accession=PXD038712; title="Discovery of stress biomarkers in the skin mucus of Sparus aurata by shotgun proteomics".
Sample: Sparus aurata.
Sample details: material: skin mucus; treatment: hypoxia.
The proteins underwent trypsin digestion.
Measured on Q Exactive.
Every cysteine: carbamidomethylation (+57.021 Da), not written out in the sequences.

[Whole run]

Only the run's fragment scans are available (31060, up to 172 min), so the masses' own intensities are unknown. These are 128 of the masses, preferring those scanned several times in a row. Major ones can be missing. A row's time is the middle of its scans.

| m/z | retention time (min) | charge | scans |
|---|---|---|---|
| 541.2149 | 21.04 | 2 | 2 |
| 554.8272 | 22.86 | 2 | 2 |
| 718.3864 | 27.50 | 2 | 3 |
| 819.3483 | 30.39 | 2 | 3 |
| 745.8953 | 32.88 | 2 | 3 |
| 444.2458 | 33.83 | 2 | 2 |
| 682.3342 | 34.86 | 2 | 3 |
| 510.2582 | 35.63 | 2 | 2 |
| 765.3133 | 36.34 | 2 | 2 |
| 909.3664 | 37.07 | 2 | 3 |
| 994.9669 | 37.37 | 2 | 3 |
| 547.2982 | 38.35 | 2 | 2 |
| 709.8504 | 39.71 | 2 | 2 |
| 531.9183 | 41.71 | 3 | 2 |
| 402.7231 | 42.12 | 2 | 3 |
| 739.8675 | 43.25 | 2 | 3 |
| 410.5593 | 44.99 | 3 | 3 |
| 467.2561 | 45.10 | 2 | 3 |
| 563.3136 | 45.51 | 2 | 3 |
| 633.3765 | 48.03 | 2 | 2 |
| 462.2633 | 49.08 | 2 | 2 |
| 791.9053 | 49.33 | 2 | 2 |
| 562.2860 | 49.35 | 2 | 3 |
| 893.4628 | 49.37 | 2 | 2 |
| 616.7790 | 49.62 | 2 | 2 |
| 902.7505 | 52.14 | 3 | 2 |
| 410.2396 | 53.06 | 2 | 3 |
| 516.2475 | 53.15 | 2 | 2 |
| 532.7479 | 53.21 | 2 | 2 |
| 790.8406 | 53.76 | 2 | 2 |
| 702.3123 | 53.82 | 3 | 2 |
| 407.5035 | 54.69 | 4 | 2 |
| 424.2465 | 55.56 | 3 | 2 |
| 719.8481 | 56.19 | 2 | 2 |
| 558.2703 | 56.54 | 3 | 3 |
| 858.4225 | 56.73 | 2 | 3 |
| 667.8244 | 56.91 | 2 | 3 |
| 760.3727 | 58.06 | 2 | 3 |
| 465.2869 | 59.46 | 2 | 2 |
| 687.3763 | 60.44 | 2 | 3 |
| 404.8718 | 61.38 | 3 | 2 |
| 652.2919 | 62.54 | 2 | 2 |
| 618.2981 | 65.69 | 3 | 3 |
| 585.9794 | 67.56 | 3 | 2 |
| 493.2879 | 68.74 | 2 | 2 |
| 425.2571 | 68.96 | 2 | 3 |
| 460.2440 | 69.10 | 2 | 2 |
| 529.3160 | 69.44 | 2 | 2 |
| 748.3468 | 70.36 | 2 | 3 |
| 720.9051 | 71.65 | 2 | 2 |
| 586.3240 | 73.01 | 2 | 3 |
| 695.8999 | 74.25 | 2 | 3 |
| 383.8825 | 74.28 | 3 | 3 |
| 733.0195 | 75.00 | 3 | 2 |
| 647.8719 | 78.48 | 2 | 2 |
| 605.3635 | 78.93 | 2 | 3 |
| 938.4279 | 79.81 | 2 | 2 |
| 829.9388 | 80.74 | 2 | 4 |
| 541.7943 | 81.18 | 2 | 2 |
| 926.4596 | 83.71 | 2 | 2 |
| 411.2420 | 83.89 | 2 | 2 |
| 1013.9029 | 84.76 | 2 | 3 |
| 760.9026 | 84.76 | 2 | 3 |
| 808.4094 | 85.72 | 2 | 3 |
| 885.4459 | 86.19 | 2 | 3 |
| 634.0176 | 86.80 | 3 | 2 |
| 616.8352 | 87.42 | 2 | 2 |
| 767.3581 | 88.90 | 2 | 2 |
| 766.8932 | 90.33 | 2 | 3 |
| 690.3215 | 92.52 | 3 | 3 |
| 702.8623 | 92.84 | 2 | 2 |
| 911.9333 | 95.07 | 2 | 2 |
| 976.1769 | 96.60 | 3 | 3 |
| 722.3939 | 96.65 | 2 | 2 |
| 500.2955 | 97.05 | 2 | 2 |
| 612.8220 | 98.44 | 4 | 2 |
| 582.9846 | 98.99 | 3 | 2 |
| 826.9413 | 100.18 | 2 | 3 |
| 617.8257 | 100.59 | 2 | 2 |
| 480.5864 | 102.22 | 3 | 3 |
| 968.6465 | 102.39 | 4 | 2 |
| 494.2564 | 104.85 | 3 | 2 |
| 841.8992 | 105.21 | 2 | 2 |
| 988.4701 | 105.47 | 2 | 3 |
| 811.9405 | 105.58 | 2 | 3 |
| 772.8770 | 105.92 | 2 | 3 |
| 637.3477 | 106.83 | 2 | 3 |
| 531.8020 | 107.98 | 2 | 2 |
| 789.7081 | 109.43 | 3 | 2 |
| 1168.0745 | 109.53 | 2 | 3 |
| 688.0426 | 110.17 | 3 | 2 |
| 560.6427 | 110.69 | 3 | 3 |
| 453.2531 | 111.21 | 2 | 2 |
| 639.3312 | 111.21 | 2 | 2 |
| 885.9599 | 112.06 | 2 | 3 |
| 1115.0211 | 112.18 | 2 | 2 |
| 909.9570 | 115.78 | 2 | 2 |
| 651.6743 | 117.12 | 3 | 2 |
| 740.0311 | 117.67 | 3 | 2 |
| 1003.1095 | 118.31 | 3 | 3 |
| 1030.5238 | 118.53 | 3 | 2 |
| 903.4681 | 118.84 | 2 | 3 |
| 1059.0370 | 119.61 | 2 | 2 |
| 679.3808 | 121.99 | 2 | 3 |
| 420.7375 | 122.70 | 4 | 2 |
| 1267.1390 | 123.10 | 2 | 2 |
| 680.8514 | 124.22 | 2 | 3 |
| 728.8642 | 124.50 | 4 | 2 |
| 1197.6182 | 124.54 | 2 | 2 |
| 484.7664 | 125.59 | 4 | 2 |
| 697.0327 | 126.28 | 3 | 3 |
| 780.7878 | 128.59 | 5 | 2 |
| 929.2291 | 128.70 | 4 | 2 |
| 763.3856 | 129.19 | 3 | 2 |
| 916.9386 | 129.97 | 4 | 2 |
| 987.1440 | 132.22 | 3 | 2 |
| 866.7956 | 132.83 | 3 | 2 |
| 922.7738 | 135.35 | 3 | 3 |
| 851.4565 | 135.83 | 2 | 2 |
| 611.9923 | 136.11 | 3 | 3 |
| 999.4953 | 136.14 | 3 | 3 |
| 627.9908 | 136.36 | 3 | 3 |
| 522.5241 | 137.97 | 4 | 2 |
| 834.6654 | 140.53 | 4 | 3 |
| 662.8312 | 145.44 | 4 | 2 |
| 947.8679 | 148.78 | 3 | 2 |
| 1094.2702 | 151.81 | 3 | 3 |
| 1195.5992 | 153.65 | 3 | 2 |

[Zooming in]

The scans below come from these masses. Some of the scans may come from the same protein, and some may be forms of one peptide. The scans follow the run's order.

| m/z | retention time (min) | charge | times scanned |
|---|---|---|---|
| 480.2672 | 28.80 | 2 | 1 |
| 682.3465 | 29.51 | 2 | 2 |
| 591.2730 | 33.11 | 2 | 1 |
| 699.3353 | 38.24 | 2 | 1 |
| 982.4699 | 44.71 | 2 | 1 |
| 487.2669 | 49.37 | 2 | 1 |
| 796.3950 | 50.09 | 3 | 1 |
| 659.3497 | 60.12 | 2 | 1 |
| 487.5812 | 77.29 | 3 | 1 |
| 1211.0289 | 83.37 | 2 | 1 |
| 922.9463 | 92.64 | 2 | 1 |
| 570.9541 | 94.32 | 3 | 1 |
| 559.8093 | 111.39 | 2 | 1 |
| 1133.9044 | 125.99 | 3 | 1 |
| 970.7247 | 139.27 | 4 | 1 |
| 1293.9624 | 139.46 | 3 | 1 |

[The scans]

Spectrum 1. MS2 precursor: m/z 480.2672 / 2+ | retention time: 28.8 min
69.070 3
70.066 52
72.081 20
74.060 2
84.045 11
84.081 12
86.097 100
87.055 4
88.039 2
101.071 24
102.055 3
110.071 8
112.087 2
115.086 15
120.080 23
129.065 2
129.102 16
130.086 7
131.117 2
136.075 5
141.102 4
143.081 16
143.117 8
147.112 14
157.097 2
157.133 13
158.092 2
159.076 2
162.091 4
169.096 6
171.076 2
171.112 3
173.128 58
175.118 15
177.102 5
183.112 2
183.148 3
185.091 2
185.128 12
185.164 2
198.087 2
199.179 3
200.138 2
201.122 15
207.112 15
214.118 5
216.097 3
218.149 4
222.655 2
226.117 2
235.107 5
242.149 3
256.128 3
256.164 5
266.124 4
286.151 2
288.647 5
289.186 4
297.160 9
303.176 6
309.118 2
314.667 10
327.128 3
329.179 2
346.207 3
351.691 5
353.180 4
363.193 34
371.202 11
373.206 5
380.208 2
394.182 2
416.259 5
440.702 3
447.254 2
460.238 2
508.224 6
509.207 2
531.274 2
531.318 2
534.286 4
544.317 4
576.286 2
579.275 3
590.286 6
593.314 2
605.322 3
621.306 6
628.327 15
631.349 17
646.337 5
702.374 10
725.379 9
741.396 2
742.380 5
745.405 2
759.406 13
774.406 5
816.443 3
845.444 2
Rank 1: SLQSQLQR, 0.99
Assigned peaks:
86.097: imm(L/I)
173.128: a2
101.071: imm(Q)
631.349: y5
175.118: y1
201.122: b2
759.406: y6
371.202: y6-H2O^2
84.045: imm(Q-NH3)
303.176: y2
742.380: y6-NH3
416.259: y3
544.317: y4
112.087: imm(R-NH3)
380.208: y6^2
329.179: b3
183.112: b2-H2O
741.396: y6-H2O
286.151: y2-NH3
158.092: y1-NH3
Likely co-fragmented peptide: FSPPASPEK (2+, m/z 480.24): y1 147.112, b2 235.107, y3 373.206, y4 460.238, y5 531.274, y6 628.327, y7 725.379

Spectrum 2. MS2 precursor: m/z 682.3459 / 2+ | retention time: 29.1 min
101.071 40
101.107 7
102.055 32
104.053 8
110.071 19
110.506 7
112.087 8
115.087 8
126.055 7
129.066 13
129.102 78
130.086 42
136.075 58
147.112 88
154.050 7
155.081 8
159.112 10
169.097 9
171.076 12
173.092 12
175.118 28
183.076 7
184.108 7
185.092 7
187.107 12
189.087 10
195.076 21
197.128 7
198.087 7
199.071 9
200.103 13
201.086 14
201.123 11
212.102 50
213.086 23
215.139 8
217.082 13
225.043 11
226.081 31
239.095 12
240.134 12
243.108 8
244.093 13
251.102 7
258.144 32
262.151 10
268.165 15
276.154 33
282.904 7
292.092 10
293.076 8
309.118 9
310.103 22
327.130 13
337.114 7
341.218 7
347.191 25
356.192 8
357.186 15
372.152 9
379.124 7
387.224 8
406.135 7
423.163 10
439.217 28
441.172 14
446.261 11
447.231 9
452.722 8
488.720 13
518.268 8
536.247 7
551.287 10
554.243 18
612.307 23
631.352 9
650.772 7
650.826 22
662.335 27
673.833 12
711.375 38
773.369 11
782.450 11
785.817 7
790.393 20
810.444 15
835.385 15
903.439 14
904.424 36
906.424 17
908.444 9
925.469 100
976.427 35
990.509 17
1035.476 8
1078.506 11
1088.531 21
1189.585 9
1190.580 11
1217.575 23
Rank 1: RAEPSAVVDYEK, 0.99
Assigned peaks:
925.469: b9
147.112: y1
129.102: y1-H2O
136.075: imm(Y)
130.086: y1-NH3
711.375: b7
276.154: y2
102.055: imm(E)
258.144: y2-H2O
439.217: y3
1217.575: b11
612.307: b6
1088.531: b10
554.243: y4
810.444: b8
357.186: b3
673.833: precursor-NH3^2
1190.580: a11 iso1
782.450: a8
1189.585: a11
908.444: b9-NH3
112.087: imm(R-NH3)
356.192: b7^2
101.107: imm(K)

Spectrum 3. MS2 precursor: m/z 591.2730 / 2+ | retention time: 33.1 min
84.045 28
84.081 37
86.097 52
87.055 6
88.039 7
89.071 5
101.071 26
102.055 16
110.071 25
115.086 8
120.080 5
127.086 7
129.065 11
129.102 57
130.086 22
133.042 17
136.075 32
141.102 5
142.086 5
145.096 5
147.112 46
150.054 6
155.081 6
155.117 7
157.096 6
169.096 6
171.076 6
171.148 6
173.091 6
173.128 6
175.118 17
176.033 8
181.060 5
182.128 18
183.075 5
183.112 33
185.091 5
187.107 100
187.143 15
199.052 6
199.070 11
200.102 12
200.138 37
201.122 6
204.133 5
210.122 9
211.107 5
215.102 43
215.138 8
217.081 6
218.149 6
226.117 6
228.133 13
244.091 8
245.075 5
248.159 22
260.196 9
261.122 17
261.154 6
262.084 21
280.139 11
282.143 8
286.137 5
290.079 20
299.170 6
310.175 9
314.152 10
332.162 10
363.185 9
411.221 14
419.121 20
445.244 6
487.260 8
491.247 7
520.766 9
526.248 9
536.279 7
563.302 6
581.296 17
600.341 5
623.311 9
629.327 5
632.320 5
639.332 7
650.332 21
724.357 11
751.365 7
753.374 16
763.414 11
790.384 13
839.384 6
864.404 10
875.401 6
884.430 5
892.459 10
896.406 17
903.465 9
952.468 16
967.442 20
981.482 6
Rank 1: DVAGDTSGNFAK, 0.99
Assigned peaks:
187.107: a2
129.102: y1-H2O
147.112: y1
215.102: b2
84.081: imm(K-NH3)
200.138: y2-H2O
130.086: y1-NH3
967.442: y10
896.406: y9
724.357: y7
623.311: y6
244.091: int. AGD
88.039: a1
536.279: y5
87.055: imm(N)
201.122: y2-NH3
218.149: y2
839.384: y8
120.080: imm(F)
286.137: b3
Likely co-fragmented peptide: QVAQNLDTYK (2+, m/z 590.30): b2 228.133, b3 299.170, y2 310.175, y3 411.221, y4 526.248, y5 639.332, y6 753.374, y8 952.468

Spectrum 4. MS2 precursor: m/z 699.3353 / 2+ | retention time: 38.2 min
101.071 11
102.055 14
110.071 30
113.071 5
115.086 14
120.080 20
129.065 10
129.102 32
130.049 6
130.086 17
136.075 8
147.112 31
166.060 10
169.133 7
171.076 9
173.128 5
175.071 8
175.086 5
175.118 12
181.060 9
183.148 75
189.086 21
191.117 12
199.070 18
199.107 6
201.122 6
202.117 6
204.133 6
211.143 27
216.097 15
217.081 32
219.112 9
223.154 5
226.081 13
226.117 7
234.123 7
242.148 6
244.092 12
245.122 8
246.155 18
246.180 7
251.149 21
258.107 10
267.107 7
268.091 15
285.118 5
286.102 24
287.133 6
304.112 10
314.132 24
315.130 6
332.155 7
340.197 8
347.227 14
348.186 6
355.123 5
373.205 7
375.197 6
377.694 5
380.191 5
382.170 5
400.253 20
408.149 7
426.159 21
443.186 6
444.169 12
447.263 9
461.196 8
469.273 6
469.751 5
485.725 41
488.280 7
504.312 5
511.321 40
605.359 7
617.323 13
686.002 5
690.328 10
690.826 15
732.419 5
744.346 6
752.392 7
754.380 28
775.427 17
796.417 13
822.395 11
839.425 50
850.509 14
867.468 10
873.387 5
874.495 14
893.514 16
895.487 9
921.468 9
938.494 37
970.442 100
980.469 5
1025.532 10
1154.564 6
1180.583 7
Rank 1: ENESALHEIEAR, 0.99
Assigned peaks:
938.494: y8
110.071: imm(H)
754.380: y6
246.155: y2
216.097: a2
690.826: precursor-NH3^2
102.055: a1
617.323: y5
226.081: b2-H2O
244.092: b2
175.118: y1
1025.532: y9
867.468: y7
690.328: precursor-H2O^2
921.468: y8-NH3
488.280: y4
1154.564: y10
375.197: y3
382.170: b7-H2O^2
380.191: int. LHE
377.694: y6^2
469.751: y8^2
355.123: b3-H2O

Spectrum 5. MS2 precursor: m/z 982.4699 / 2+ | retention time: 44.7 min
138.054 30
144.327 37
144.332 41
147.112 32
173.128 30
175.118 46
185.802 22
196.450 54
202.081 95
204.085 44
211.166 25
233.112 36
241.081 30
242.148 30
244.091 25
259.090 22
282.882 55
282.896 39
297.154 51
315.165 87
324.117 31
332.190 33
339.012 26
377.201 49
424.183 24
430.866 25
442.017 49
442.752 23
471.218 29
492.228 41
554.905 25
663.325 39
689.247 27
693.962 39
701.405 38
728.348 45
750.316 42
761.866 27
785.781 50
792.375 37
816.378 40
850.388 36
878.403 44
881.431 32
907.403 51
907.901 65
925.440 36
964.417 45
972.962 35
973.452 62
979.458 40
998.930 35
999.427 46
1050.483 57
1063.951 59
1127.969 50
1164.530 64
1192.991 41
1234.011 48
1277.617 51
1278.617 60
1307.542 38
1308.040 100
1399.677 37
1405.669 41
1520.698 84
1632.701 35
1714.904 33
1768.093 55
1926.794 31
Rank 1: NSLQDQLNATKEEDTEK as its M+1 isotope, 0.99
Assigned peaks:
202.081: b2
315.165: b3
1520.698: y13
1164.530: y10
973.452: precursor-NH3^2
1278.617: y11 iso1
1050.483: y9
1277.617: y11
297.154: b3-H2O
377.201: y3
878.403: y7
750.316: y6
492.228: y4
1405.669: y12
979.458: y8
816.378: y14-NH3^2
663.325: b12-NH3^2
972.962: precursor-H2O^2
881.431: y15^2
147.112: y1
471.218: int. DQLN

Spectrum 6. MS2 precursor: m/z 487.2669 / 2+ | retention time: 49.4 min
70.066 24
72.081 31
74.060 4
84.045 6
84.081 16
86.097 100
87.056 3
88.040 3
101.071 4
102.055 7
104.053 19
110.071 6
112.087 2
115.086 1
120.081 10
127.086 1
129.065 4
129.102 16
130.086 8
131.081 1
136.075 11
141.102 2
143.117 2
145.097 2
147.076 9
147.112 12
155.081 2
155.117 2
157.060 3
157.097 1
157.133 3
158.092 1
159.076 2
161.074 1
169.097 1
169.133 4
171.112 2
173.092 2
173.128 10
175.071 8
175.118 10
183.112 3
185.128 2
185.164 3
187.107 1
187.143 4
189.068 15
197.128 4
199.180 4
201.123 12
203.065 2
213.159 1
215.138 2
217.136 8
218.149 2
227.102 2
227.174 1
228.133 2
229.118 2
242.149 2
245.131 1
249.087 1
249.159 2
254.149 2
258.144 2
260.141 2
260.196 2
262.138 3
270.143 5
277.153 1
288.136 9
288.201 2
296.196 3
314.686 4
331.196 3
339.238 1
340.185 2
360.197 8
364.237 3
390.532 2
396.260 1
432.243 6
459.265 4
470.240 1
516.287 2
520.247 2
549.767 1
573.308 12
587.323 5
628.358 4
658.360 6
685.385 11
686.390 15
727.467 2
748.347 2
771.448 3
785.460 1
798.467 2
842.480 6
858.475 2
Rank 1: MGVLNVGQR, 0.99
Assigned peaks:
86.097: imm(L/I)
72.081: imm(V)
104.053: imm(M)
129.102: int. GV-CO
686.390: y6
189.068: b2
573.308: y5
175.118: y1
288.136: b3
360.197: y3
84.045: imm(Q-NH3)
842.480: y8
101.071: imm(Q)
459.265: y4
185.164: int. VL-CO
87.056: imm(N)
260.141: a3
228.133: int. LN
112.087: imm(R-NH3)
785.460: y7
157.097: int. GV
158.092: y1-NH3
161.074: a2
213.159: int. VL

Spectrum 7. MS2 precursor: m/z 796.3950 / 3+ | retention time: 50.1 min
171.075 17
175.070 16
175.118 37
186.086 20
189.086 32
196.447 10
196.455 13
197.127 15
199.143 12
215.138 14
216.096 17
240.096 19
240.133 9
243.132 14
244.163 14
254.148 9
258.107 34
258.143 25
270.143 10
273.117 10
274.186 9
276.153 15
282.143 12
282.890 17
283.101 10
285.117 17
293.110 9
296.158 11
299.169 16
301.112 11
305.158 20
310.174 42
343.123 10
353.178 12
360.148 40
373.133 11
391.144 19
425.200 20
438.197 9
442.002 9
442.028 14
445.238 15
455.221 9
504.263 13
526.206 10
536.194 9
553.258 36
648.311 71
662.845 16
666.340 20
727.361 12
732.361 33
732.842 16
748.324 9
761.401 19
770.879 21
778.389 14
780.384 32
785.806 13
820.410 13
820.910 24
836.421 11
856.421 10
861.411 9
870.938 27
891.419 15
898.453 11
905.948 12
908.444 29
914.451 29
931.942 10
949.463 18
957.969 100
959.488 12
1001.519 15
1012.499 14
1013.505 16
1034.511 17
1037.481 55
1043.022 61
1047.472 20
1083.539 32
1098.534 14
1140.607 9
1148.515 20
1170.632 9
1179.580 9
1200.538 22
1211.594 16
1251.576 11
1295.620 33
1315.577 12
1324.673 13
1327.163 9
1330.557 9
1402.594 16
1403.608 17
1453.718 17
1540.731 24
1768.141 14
Rank 1: SSQGLSSTVSELQANHKEEVEK, 0.99
Assigned peaks:
957.969: y17^2
1043.022: y19^2
360.148: b4
1083.539: y9
914.451: y16^2
870.938: y15^2
258.143: y2-H2O
820.910: y14^2 iso1
1540.731: y13
770.879: y13^2
761.401: y6
949.463: y17-NH3^2
285.117: b3-H2O
1453.718: y12
1034.511: y19-NH3^2
175.070: b2
1013.505: y8 iso1
662.845: y11^2
1211.594: y10
299.169: int. QGL
276.153: y2
1098.534: y20-NH3^2
1012.499: y8
1324.673: y11
820.410: y14^2
504.263: y4
727.361: y12^2
905.948: y16-NH3^2
898.453: y7
343.123: b4-NH3
273.117: int. SQG
455.221: b5-H2O
Likely co-fragmented peptide: TSSDYEQNLGADYK (2+, m/z 795.85): b2 189.086, y2 310.174, b4 391.144, y3 425.200, y5 553.258, y6 666.340, y7 780.384, y8 908.444, y9 1037.481, y10 1200.538, y11 1315.577, y12 1402.594

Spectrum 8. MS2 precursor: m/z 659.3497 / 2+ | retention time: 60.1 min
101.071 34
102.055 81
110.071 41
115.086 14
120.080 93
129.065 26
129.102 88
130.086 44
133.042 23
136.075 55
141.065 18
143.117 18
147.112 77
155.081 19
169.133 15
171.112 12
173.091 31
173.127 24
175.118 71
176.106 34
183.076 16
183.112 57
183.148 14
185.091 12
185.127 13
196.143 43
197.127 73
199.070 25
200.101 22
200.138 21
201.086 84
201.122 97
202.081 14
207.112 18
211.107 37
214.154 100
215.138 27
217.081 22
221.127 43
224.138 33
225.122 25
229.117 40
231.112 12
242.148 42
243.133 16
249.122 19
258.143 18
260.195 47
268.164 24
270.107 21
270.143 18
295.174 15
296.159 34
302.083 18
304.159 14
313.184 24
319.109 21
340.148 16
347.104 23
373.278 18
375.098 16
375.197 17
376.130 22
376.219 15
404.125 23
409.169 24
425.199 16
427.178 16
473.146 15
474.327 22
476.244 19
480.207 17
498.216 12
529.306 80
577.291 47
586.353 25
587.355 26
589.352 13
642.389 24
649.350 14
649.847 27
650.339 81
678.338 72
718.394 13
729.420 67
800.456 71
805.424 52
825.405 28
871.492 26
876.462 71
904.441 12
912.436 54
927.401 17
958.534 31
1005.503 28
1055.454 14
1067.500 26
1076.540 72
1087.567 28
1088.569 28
Rank 1: QLAEASEDTILK, 0.99
Assigned peaks:
214.154: a2
129.102: y1-H2O
102.055: imm(E)
650.339: precursor-H2O^2
147.112: y1
1076.540: y10
876.462: y8
805.424: y7
260.195: y2
130.086: y1-NH3
242.148: b2
296.159: b3-NH3
101.071: a1
224.138: b2-H2O
1005.503: y9
225.122: b2-NH3
313.184: b3
474.327: y4
373.278: y3
927.401: b9-H2O
425.199: b4-NH3
295.174: b3-H2O
589.352: y5
718.394: y6

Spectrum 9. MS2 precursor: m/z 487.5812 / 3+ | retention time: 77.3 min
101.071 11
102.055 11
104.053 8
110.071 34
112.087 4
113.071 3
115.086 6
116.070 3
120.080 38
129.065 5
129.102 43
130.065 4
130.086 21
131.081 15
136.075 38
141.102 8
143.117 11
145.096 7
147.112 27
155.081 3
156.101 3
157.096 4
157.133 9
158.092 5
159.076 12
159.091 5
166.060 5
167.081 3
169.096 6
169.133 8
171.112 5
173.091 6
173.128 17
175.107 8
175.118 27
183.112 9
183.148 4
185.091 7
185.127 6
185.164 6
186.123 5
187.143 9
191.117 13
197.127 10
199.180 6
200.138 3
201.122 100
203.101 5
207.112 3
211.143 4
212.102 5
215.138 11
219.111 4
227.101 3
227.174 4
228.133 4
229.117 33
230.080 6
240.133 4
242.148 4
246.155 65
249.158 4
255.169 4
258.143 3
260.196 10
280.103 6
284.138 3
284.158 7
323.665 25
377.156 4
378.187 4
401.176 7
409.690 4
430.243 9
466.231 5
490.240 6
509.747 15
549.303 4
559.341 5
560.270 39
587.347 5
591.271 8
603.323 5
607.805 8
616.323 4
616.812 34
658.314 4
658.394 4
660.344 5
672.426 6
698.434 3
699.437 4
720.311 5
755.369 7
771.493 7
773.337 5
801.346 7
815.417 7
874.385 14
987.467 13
Rank 1: DLLTSIGDERDAR, 0.99
Assigned peaks:
201.122: a2
246.155: y2
560.270: y10^2
616.812: y11^2
229.117: b2
175.118: y1
323.665: y5^2
509.747: y9^2
102.055: imm(E)
607.805: y11-H2O^2
801.346: y7-NH3
815.417: b8
401.176: y7-NH3^2
158.092: y1-NH3
466.231: y8^2
112.087: imm(R-NH3)
409.690: y7^2
240.133: int. SIG-H2O
258.143: int. SIG

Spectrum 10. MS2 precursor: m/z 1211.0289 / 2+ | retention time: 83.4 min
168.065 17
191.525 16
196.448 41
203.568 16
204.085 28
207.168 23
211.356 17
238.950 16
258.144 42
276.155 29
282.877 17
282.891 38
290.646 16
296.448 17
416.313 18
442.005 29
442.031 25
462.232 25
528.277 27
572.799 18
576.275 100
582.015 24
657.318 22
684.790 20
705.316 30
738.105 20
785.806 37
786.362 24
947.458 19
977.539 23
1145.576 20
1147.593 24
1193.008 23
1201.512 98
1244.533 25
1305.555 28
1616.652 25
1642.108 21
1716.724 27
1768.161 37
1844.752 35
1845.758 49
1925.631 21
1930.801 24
Rank 1: no reliable match

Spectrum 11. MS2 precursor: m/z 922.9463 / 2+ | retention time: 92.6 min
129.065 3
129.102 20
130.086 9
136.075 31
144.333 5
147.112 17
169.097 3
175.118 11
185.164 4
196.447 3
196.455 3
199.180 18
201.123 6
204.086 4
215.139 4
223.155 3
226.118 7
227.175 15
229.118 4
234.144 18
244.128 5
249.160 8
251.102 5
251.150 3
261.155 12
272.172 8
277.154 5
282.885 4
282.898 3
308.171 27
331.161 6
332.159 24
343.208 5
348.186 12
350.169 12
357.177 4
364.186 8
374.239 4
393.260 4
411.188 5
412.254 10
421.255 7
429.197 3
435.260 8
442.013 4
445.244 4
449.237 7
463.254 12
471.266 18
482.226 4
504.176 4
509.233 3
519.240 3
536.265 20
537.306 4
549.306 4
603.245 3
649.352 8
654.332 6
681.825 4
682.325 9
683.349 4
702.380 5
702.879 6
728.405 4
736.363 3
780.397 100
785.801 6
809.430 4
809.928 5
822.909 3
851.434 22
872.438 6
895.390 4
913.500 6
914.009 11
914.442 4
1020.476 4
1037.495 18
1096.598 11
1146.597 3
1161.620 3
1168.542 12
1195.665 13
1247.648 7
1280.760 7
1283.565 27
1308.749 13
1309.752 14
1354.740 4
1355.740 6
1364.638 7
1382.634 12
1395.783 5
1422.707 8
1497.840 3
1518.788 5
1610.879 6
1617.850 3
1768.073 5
Rank 1: VSYIVDMDAAPPDQAPR, 0.99
Assigned peaks:
780.397: y7
136.075: imm(Y)
1283.565: y12
332.159: b3-H2O
851.434: y8
471.266: y4
1037.495: y10
463.254: b4
1168.542: y11
350.169: b3
1382.634: y13
175.118: y1
364.186: int. SYI
435.260: a4
272.172: y2
343.208: y3
683.349: y6
445.244: b4-H2O
1020.476: y10-NH3
509.233: int. PPDQA
169.097: b2-H2O

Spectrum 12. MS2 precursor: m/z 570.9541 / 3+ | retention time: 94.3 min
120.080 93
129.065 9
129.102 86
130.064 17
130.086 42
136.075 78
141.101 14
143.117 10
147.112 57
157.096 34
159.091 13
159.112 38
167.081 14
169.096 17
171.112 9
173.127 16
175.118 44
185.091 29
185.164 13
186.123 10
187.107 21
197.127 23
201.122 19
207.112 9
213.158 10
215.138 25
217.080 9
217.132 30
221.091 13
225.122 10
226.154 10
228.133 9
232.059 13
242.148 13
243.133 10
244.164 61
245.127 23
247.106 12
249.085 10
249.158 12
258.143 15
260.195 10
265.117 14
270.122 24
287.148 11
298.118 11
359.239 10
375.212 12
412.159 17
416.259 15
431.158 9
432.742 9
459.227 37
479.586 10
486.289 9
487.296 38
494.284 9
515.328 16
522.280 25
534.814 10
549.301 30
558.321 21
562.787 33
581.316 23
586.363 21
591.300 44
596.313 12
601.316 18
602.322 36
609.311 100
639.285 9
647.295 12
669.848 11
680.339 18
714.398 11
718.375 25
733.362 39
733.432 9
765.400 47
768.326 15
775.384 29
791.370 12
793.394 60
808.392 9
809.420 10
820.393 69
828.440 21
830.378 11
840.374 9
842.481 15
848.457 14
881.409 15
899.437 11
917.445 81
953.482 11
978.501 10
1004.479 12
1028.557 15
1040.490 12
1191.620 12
Rank 1: GSMPFYWSQRPNLK, 0.98
Assigned peaks:
120.080: imm(F)
129.102: y1-H2O
136.075: imm(Y)
147.112: y1
130.086: y1-NH3
775.384: y12-NH3^2
718.375: y11^2
1028.557: y8
842.481: y7
159.091: imm(W)
596.313: y9^2
1191.620: y9
669.848: y10^2
260.195: y2
Likely co-fragmented peptide: RFAFSPSPSMDQALR (3+, m/z 570.62): y1 175.118, y3 359.239, b3 375.212, y4 487.296, b4 522.280, y5 602.322, b5 609.311, y6 733.362, b7 793.394, y7 820.393, y8 917.445, y9 1004.479

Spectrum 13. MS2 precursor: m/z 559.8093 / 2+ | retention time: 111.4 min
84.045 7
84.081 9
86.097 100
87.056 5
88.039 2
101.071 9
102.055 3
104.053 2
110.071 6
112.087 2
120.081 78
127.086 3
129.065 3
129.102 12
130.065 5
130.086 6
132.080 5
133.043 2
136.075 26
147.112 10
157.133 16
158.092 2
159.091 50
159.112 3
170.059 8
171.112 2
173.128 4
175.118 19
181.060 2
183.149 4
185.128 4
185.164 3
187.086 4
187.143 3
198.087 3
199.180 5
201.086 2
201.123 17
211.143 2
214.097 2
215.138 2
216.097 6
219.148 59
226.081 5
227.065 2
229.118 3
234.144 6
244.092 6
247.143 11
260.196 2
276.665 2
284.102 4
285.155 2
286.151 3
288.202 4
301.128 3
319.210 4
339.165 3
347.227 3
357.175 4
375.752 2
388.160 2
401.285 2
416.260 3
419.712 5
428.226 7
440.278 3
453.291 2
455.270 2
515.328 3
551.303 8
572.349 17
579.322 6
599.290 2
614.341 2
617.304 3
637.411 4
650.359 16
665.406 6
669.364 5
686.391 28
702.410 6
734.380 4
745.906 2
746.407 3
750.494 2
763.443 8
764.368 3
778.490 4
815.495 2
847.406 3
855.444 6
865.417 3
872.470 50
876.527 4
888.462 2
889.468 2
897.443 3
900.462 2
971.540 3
Rank 1: FVWNGNLLR, 0.99
Assigned peaks:
86.097: imm(L/I)
120.081: imm(F)
219.148: a2
872.470: y7
159.091: imm(W)
686.391: y6
175.118: y1
572.349: y5
247.143: b2
428.226: y7-NH3^2
855.444: y7-NH3
87.056: imm(N)
669.364: y6-NH3
288.202: y2
301.128: int. WN
515.328: y4
286.151: int. VW
971.540: y8
112.087: imm(R-NH3)
285.155: int. GNL
401.285: y3
158.092: y1-NH3
Likely co-fragmented peptide: ALNRPILYSNWLSK (3+, m/z 558.98): y1 147.112, b2 185.128, y2 234.144, y3 347.227, b4 455.270, b6 665.406, y6 734.380, b7 778.490, y7 897.443

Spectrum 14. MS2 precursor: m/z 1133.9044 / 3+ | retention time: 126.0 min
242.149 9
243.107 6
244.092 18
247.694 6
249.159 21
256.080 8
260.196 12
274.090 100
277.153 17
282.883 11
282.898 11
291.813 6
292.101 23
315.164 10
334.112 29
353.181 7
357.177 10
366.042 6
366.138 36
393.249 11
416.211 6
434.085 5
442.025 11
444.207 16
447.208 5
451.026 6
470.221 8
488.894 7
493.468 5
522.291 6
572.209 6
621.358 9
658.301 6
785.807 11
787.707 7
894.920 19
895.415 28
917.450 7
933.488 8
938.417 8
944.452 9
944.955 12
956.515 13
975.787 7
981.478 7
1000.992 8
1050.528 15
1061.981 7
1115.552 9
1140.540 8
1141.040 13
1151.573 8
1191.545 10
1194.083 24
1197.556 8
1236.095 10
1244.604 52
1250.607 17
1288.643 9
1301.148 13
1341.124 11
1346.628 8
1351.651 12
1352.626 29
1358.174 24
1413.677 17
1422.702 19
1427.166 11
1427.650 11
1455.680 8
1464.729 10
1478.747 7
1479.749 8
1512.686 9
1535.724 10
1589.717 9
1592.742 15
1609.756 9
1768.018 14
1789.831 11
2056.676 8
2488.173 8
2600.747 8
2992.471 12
Rank 1: TVNELQNLTSAEVIVPRDQTPDENDEVFVK, 0.90
Assigned peaks:
1244.604: y22^2
895.415: y15^2 iso1
1358.174: y24^2
1194.083: y21^2
894.920: y15^2
1413.677: y25-NH3^2
444.207: b4
1050.528: y18^2
1301.148: y23^2
944.955: y16^2 iso1
393.249: y3
315.164: b3
1236.095: y22-NH3^2
357.177: int. NEL
1191.545: y10
621.358: y5
944.452: y16^2
1000.992: y17^2
1478.747: y26^2
416.211: a4

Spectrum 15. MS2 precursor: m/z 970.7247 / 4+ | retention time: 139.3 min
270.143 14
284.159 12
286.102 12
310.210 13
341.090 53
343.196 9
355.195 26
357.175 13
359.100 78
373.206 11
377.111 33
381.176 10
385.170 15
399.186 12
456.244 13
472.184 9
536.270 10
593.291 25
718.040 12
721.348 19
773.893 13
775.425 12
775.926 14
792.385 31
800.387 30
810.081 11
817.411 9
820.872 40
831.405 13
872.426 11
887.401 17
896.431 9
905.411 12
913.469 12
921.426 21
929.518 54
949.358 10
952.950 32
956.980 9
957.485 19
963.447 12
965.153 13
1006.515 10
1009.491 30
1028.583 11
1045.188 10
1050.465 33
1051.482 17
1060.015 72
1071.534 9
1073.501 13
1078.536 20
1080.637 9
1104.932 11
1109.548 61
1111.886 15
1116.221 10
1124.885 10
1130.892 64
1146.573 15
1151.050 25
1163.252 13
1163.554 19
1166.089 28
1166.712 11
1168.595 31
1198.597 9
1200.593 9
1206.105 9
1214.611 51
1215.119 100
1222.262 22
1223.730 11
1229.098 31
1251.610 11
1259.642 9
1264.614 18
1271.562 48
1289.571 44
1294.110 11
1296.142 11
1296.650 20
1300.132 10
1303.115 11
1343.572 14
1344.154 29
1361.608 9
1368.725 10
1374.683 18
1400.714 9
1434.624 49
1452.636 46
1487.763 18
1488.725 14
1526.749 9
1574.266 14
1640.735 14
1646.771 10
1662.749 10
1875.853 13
Rank 1: ESCLGTTRPATDYPLVTLNEDRNILEEAQGYEPK, 0.99
Assigned peaks:
1215.119: y21^2 iso1
359.100: b3-H2O
1060.015: y18^2
1130.892: y30^3
1109.548: y19^2
1214.611: y21^2
1434.624: b13-H2O
1271.562: b12-H2O
1452.636: b13
1289.571: b12
1050.465: y9
377.111: b3
952.950: y16^2
1168.595: y31^3
792.385: y7
1009.491: y17^2
1166.089: y20^2
355.195: y3-H2O
593.291: y5
921.426: y8
1296.650: y22^2 iso1
1163.554: y10
721.348: y6
887.401: b8-H2O
1111.886: y29^3
385.170: int. PATD
270.143: int. PAT
773.893: y13^2
310.210: int. PLV
357.175: int. LNE
831.405: y14^2
1073.501: b10
905.411: b8
872.426: b16-H2O^2
810.081: y21^3
1296.142: y22^2
1294.110: b23-NH3^2
373.206: y3
536.270: y4
1206.105: y21-NH3^2
472.184: b4-H2O

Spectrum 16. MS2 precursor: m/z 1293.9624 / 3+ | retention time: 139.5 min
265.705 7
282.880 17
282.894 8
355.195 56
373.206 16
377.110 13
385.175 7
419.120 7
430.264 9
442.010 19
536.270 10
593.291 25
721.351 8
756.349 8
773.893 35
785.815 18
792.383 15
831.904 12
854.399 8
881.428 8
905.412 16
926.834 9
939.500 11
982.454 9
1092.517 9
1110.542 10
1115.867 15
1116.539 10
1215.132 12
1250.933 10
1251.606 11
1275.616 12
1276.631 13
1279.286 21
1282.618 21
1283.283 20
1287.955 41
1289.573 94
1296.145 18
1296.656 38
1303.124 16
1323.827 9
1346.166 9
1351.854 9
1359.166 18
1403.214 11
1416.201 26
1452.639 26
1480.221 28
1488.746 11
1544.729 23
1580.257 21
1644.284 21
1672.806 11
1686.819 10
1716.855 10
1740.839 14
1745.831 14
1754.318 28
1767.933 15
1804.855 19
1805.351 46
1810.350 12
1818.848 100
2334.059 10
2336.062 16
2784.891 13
Same neutral mass as scan 15, at another charge and at about the same time. Recurring here: that scan's b13, y3, y4, y5, y6, y7, y13^2 and y22^2.
Rank 1: ESCLGTTRPATDYPLVTLNEDRNILEEAQGYEPK, 0.90
Assigned peaks:
1818.848: b32^2
1289.573: b12
355.195: y3-H2O
1287.955: precursor-H2O^3
1296.656: y22^2 iso1
773.893: y13^2
1480.221: b26^2
1754.318: b31^2
1452.639: b13
593.291: y5
1544.729: b27^2
1580.257: b28^2
1644.284: b29^2
1359.166: b24^2
1296.145: y22^2
905.412: b8
373.206: y3
792.383: y7
1745.831: b31-NH3^2
1276.631: y11
377.110: b3
1810.350: b32-NH3^2
1672.806: b30^2
2334.059: b21
536.270: y4
1250.933: y33^3
1686.819: y30-H2O^2
881.428: b16^2
721.351: y6

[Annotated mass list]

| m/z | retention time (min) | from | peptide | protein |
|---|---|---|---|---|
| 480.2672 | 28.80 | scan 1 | SLQSQLQR | SACM1L |
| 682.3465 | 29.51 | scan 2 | RAEPSAVVDYEK | ANXA2 |
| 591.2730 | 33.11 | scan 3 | DVAGDTSGNFAK | ANXA2 |
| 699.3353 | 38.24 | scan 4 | ENESALHEIEAR | GOLGA4 |
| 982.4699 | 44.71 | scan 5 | NSLQDQLNATKEEDTEK as its M+1 isotope | GOLGA4 |
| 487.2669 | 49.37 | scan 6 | MGVLNVGQR | SACM1L |
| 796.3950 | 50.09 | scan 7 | SSQGLSSTVSELQANHKEEVEK | GOLGA4 |
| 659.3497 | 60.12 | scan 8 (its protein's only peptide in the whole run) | QLAEASEDTILK | ATP5I (rests on one peptide) |
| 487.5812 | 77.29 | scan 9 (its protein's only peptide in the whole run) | DLLTSIGDERDAR | VIRMA (rests on one peptide) |
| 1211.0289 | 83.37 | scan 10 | not assigned | - |
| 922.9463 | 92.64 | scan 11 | VSYIVDMDAAPPDQAPR | IGF2BP2 |
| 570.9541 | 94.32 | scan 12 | GSMPFYWSQRPNLK | SACM1L |
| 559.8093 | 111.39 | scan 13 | FVWNGNLLR | SACM1L |
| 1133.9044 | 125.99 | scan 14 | TVNELQNLTSAEVIVPRDQTPDENDEVFVK | IGF2BP2 |
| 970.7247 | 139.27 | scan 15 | ESCLGTTRPATDYPLVTLNEDRNILEEAQGYEPK | COPB2 |
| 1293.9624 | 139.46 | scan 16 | ESCLGTTRPATDYPLVTLNEDRNILEEAQGYEPK | COPB2 |

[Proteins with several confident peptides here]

- Scans 1, 6, 12 and 13: 4 peptides of SAC1 like phosphatidylinositide phosphatase a (SACM1L, A0A671VJ14). These scans cover residues 165-173, 257-270 and 406-422 of its 586 residues.
- Scans 2 and 3: 2 peptides of Annexin (ANXA2, A0A671Y5T0). These scans cover residues 165-176 and 186-197 of its 346 residues.
- Scans 4, 5 and 7: 3 peptides of Golgin A4 (GOLGA4, A0A671YR02). These scans cover residues 1022-1043, 1163-1179 and 1668-1679 of its 2044 residues.
- Scans 11 and 14: 2 peptides of Insulin-like growth factor 2 mRNA binding protein 2a (IGF2BP2, A0A671Z1L5). These scans cover residues 151-167 and 540-569 of its 610 residues.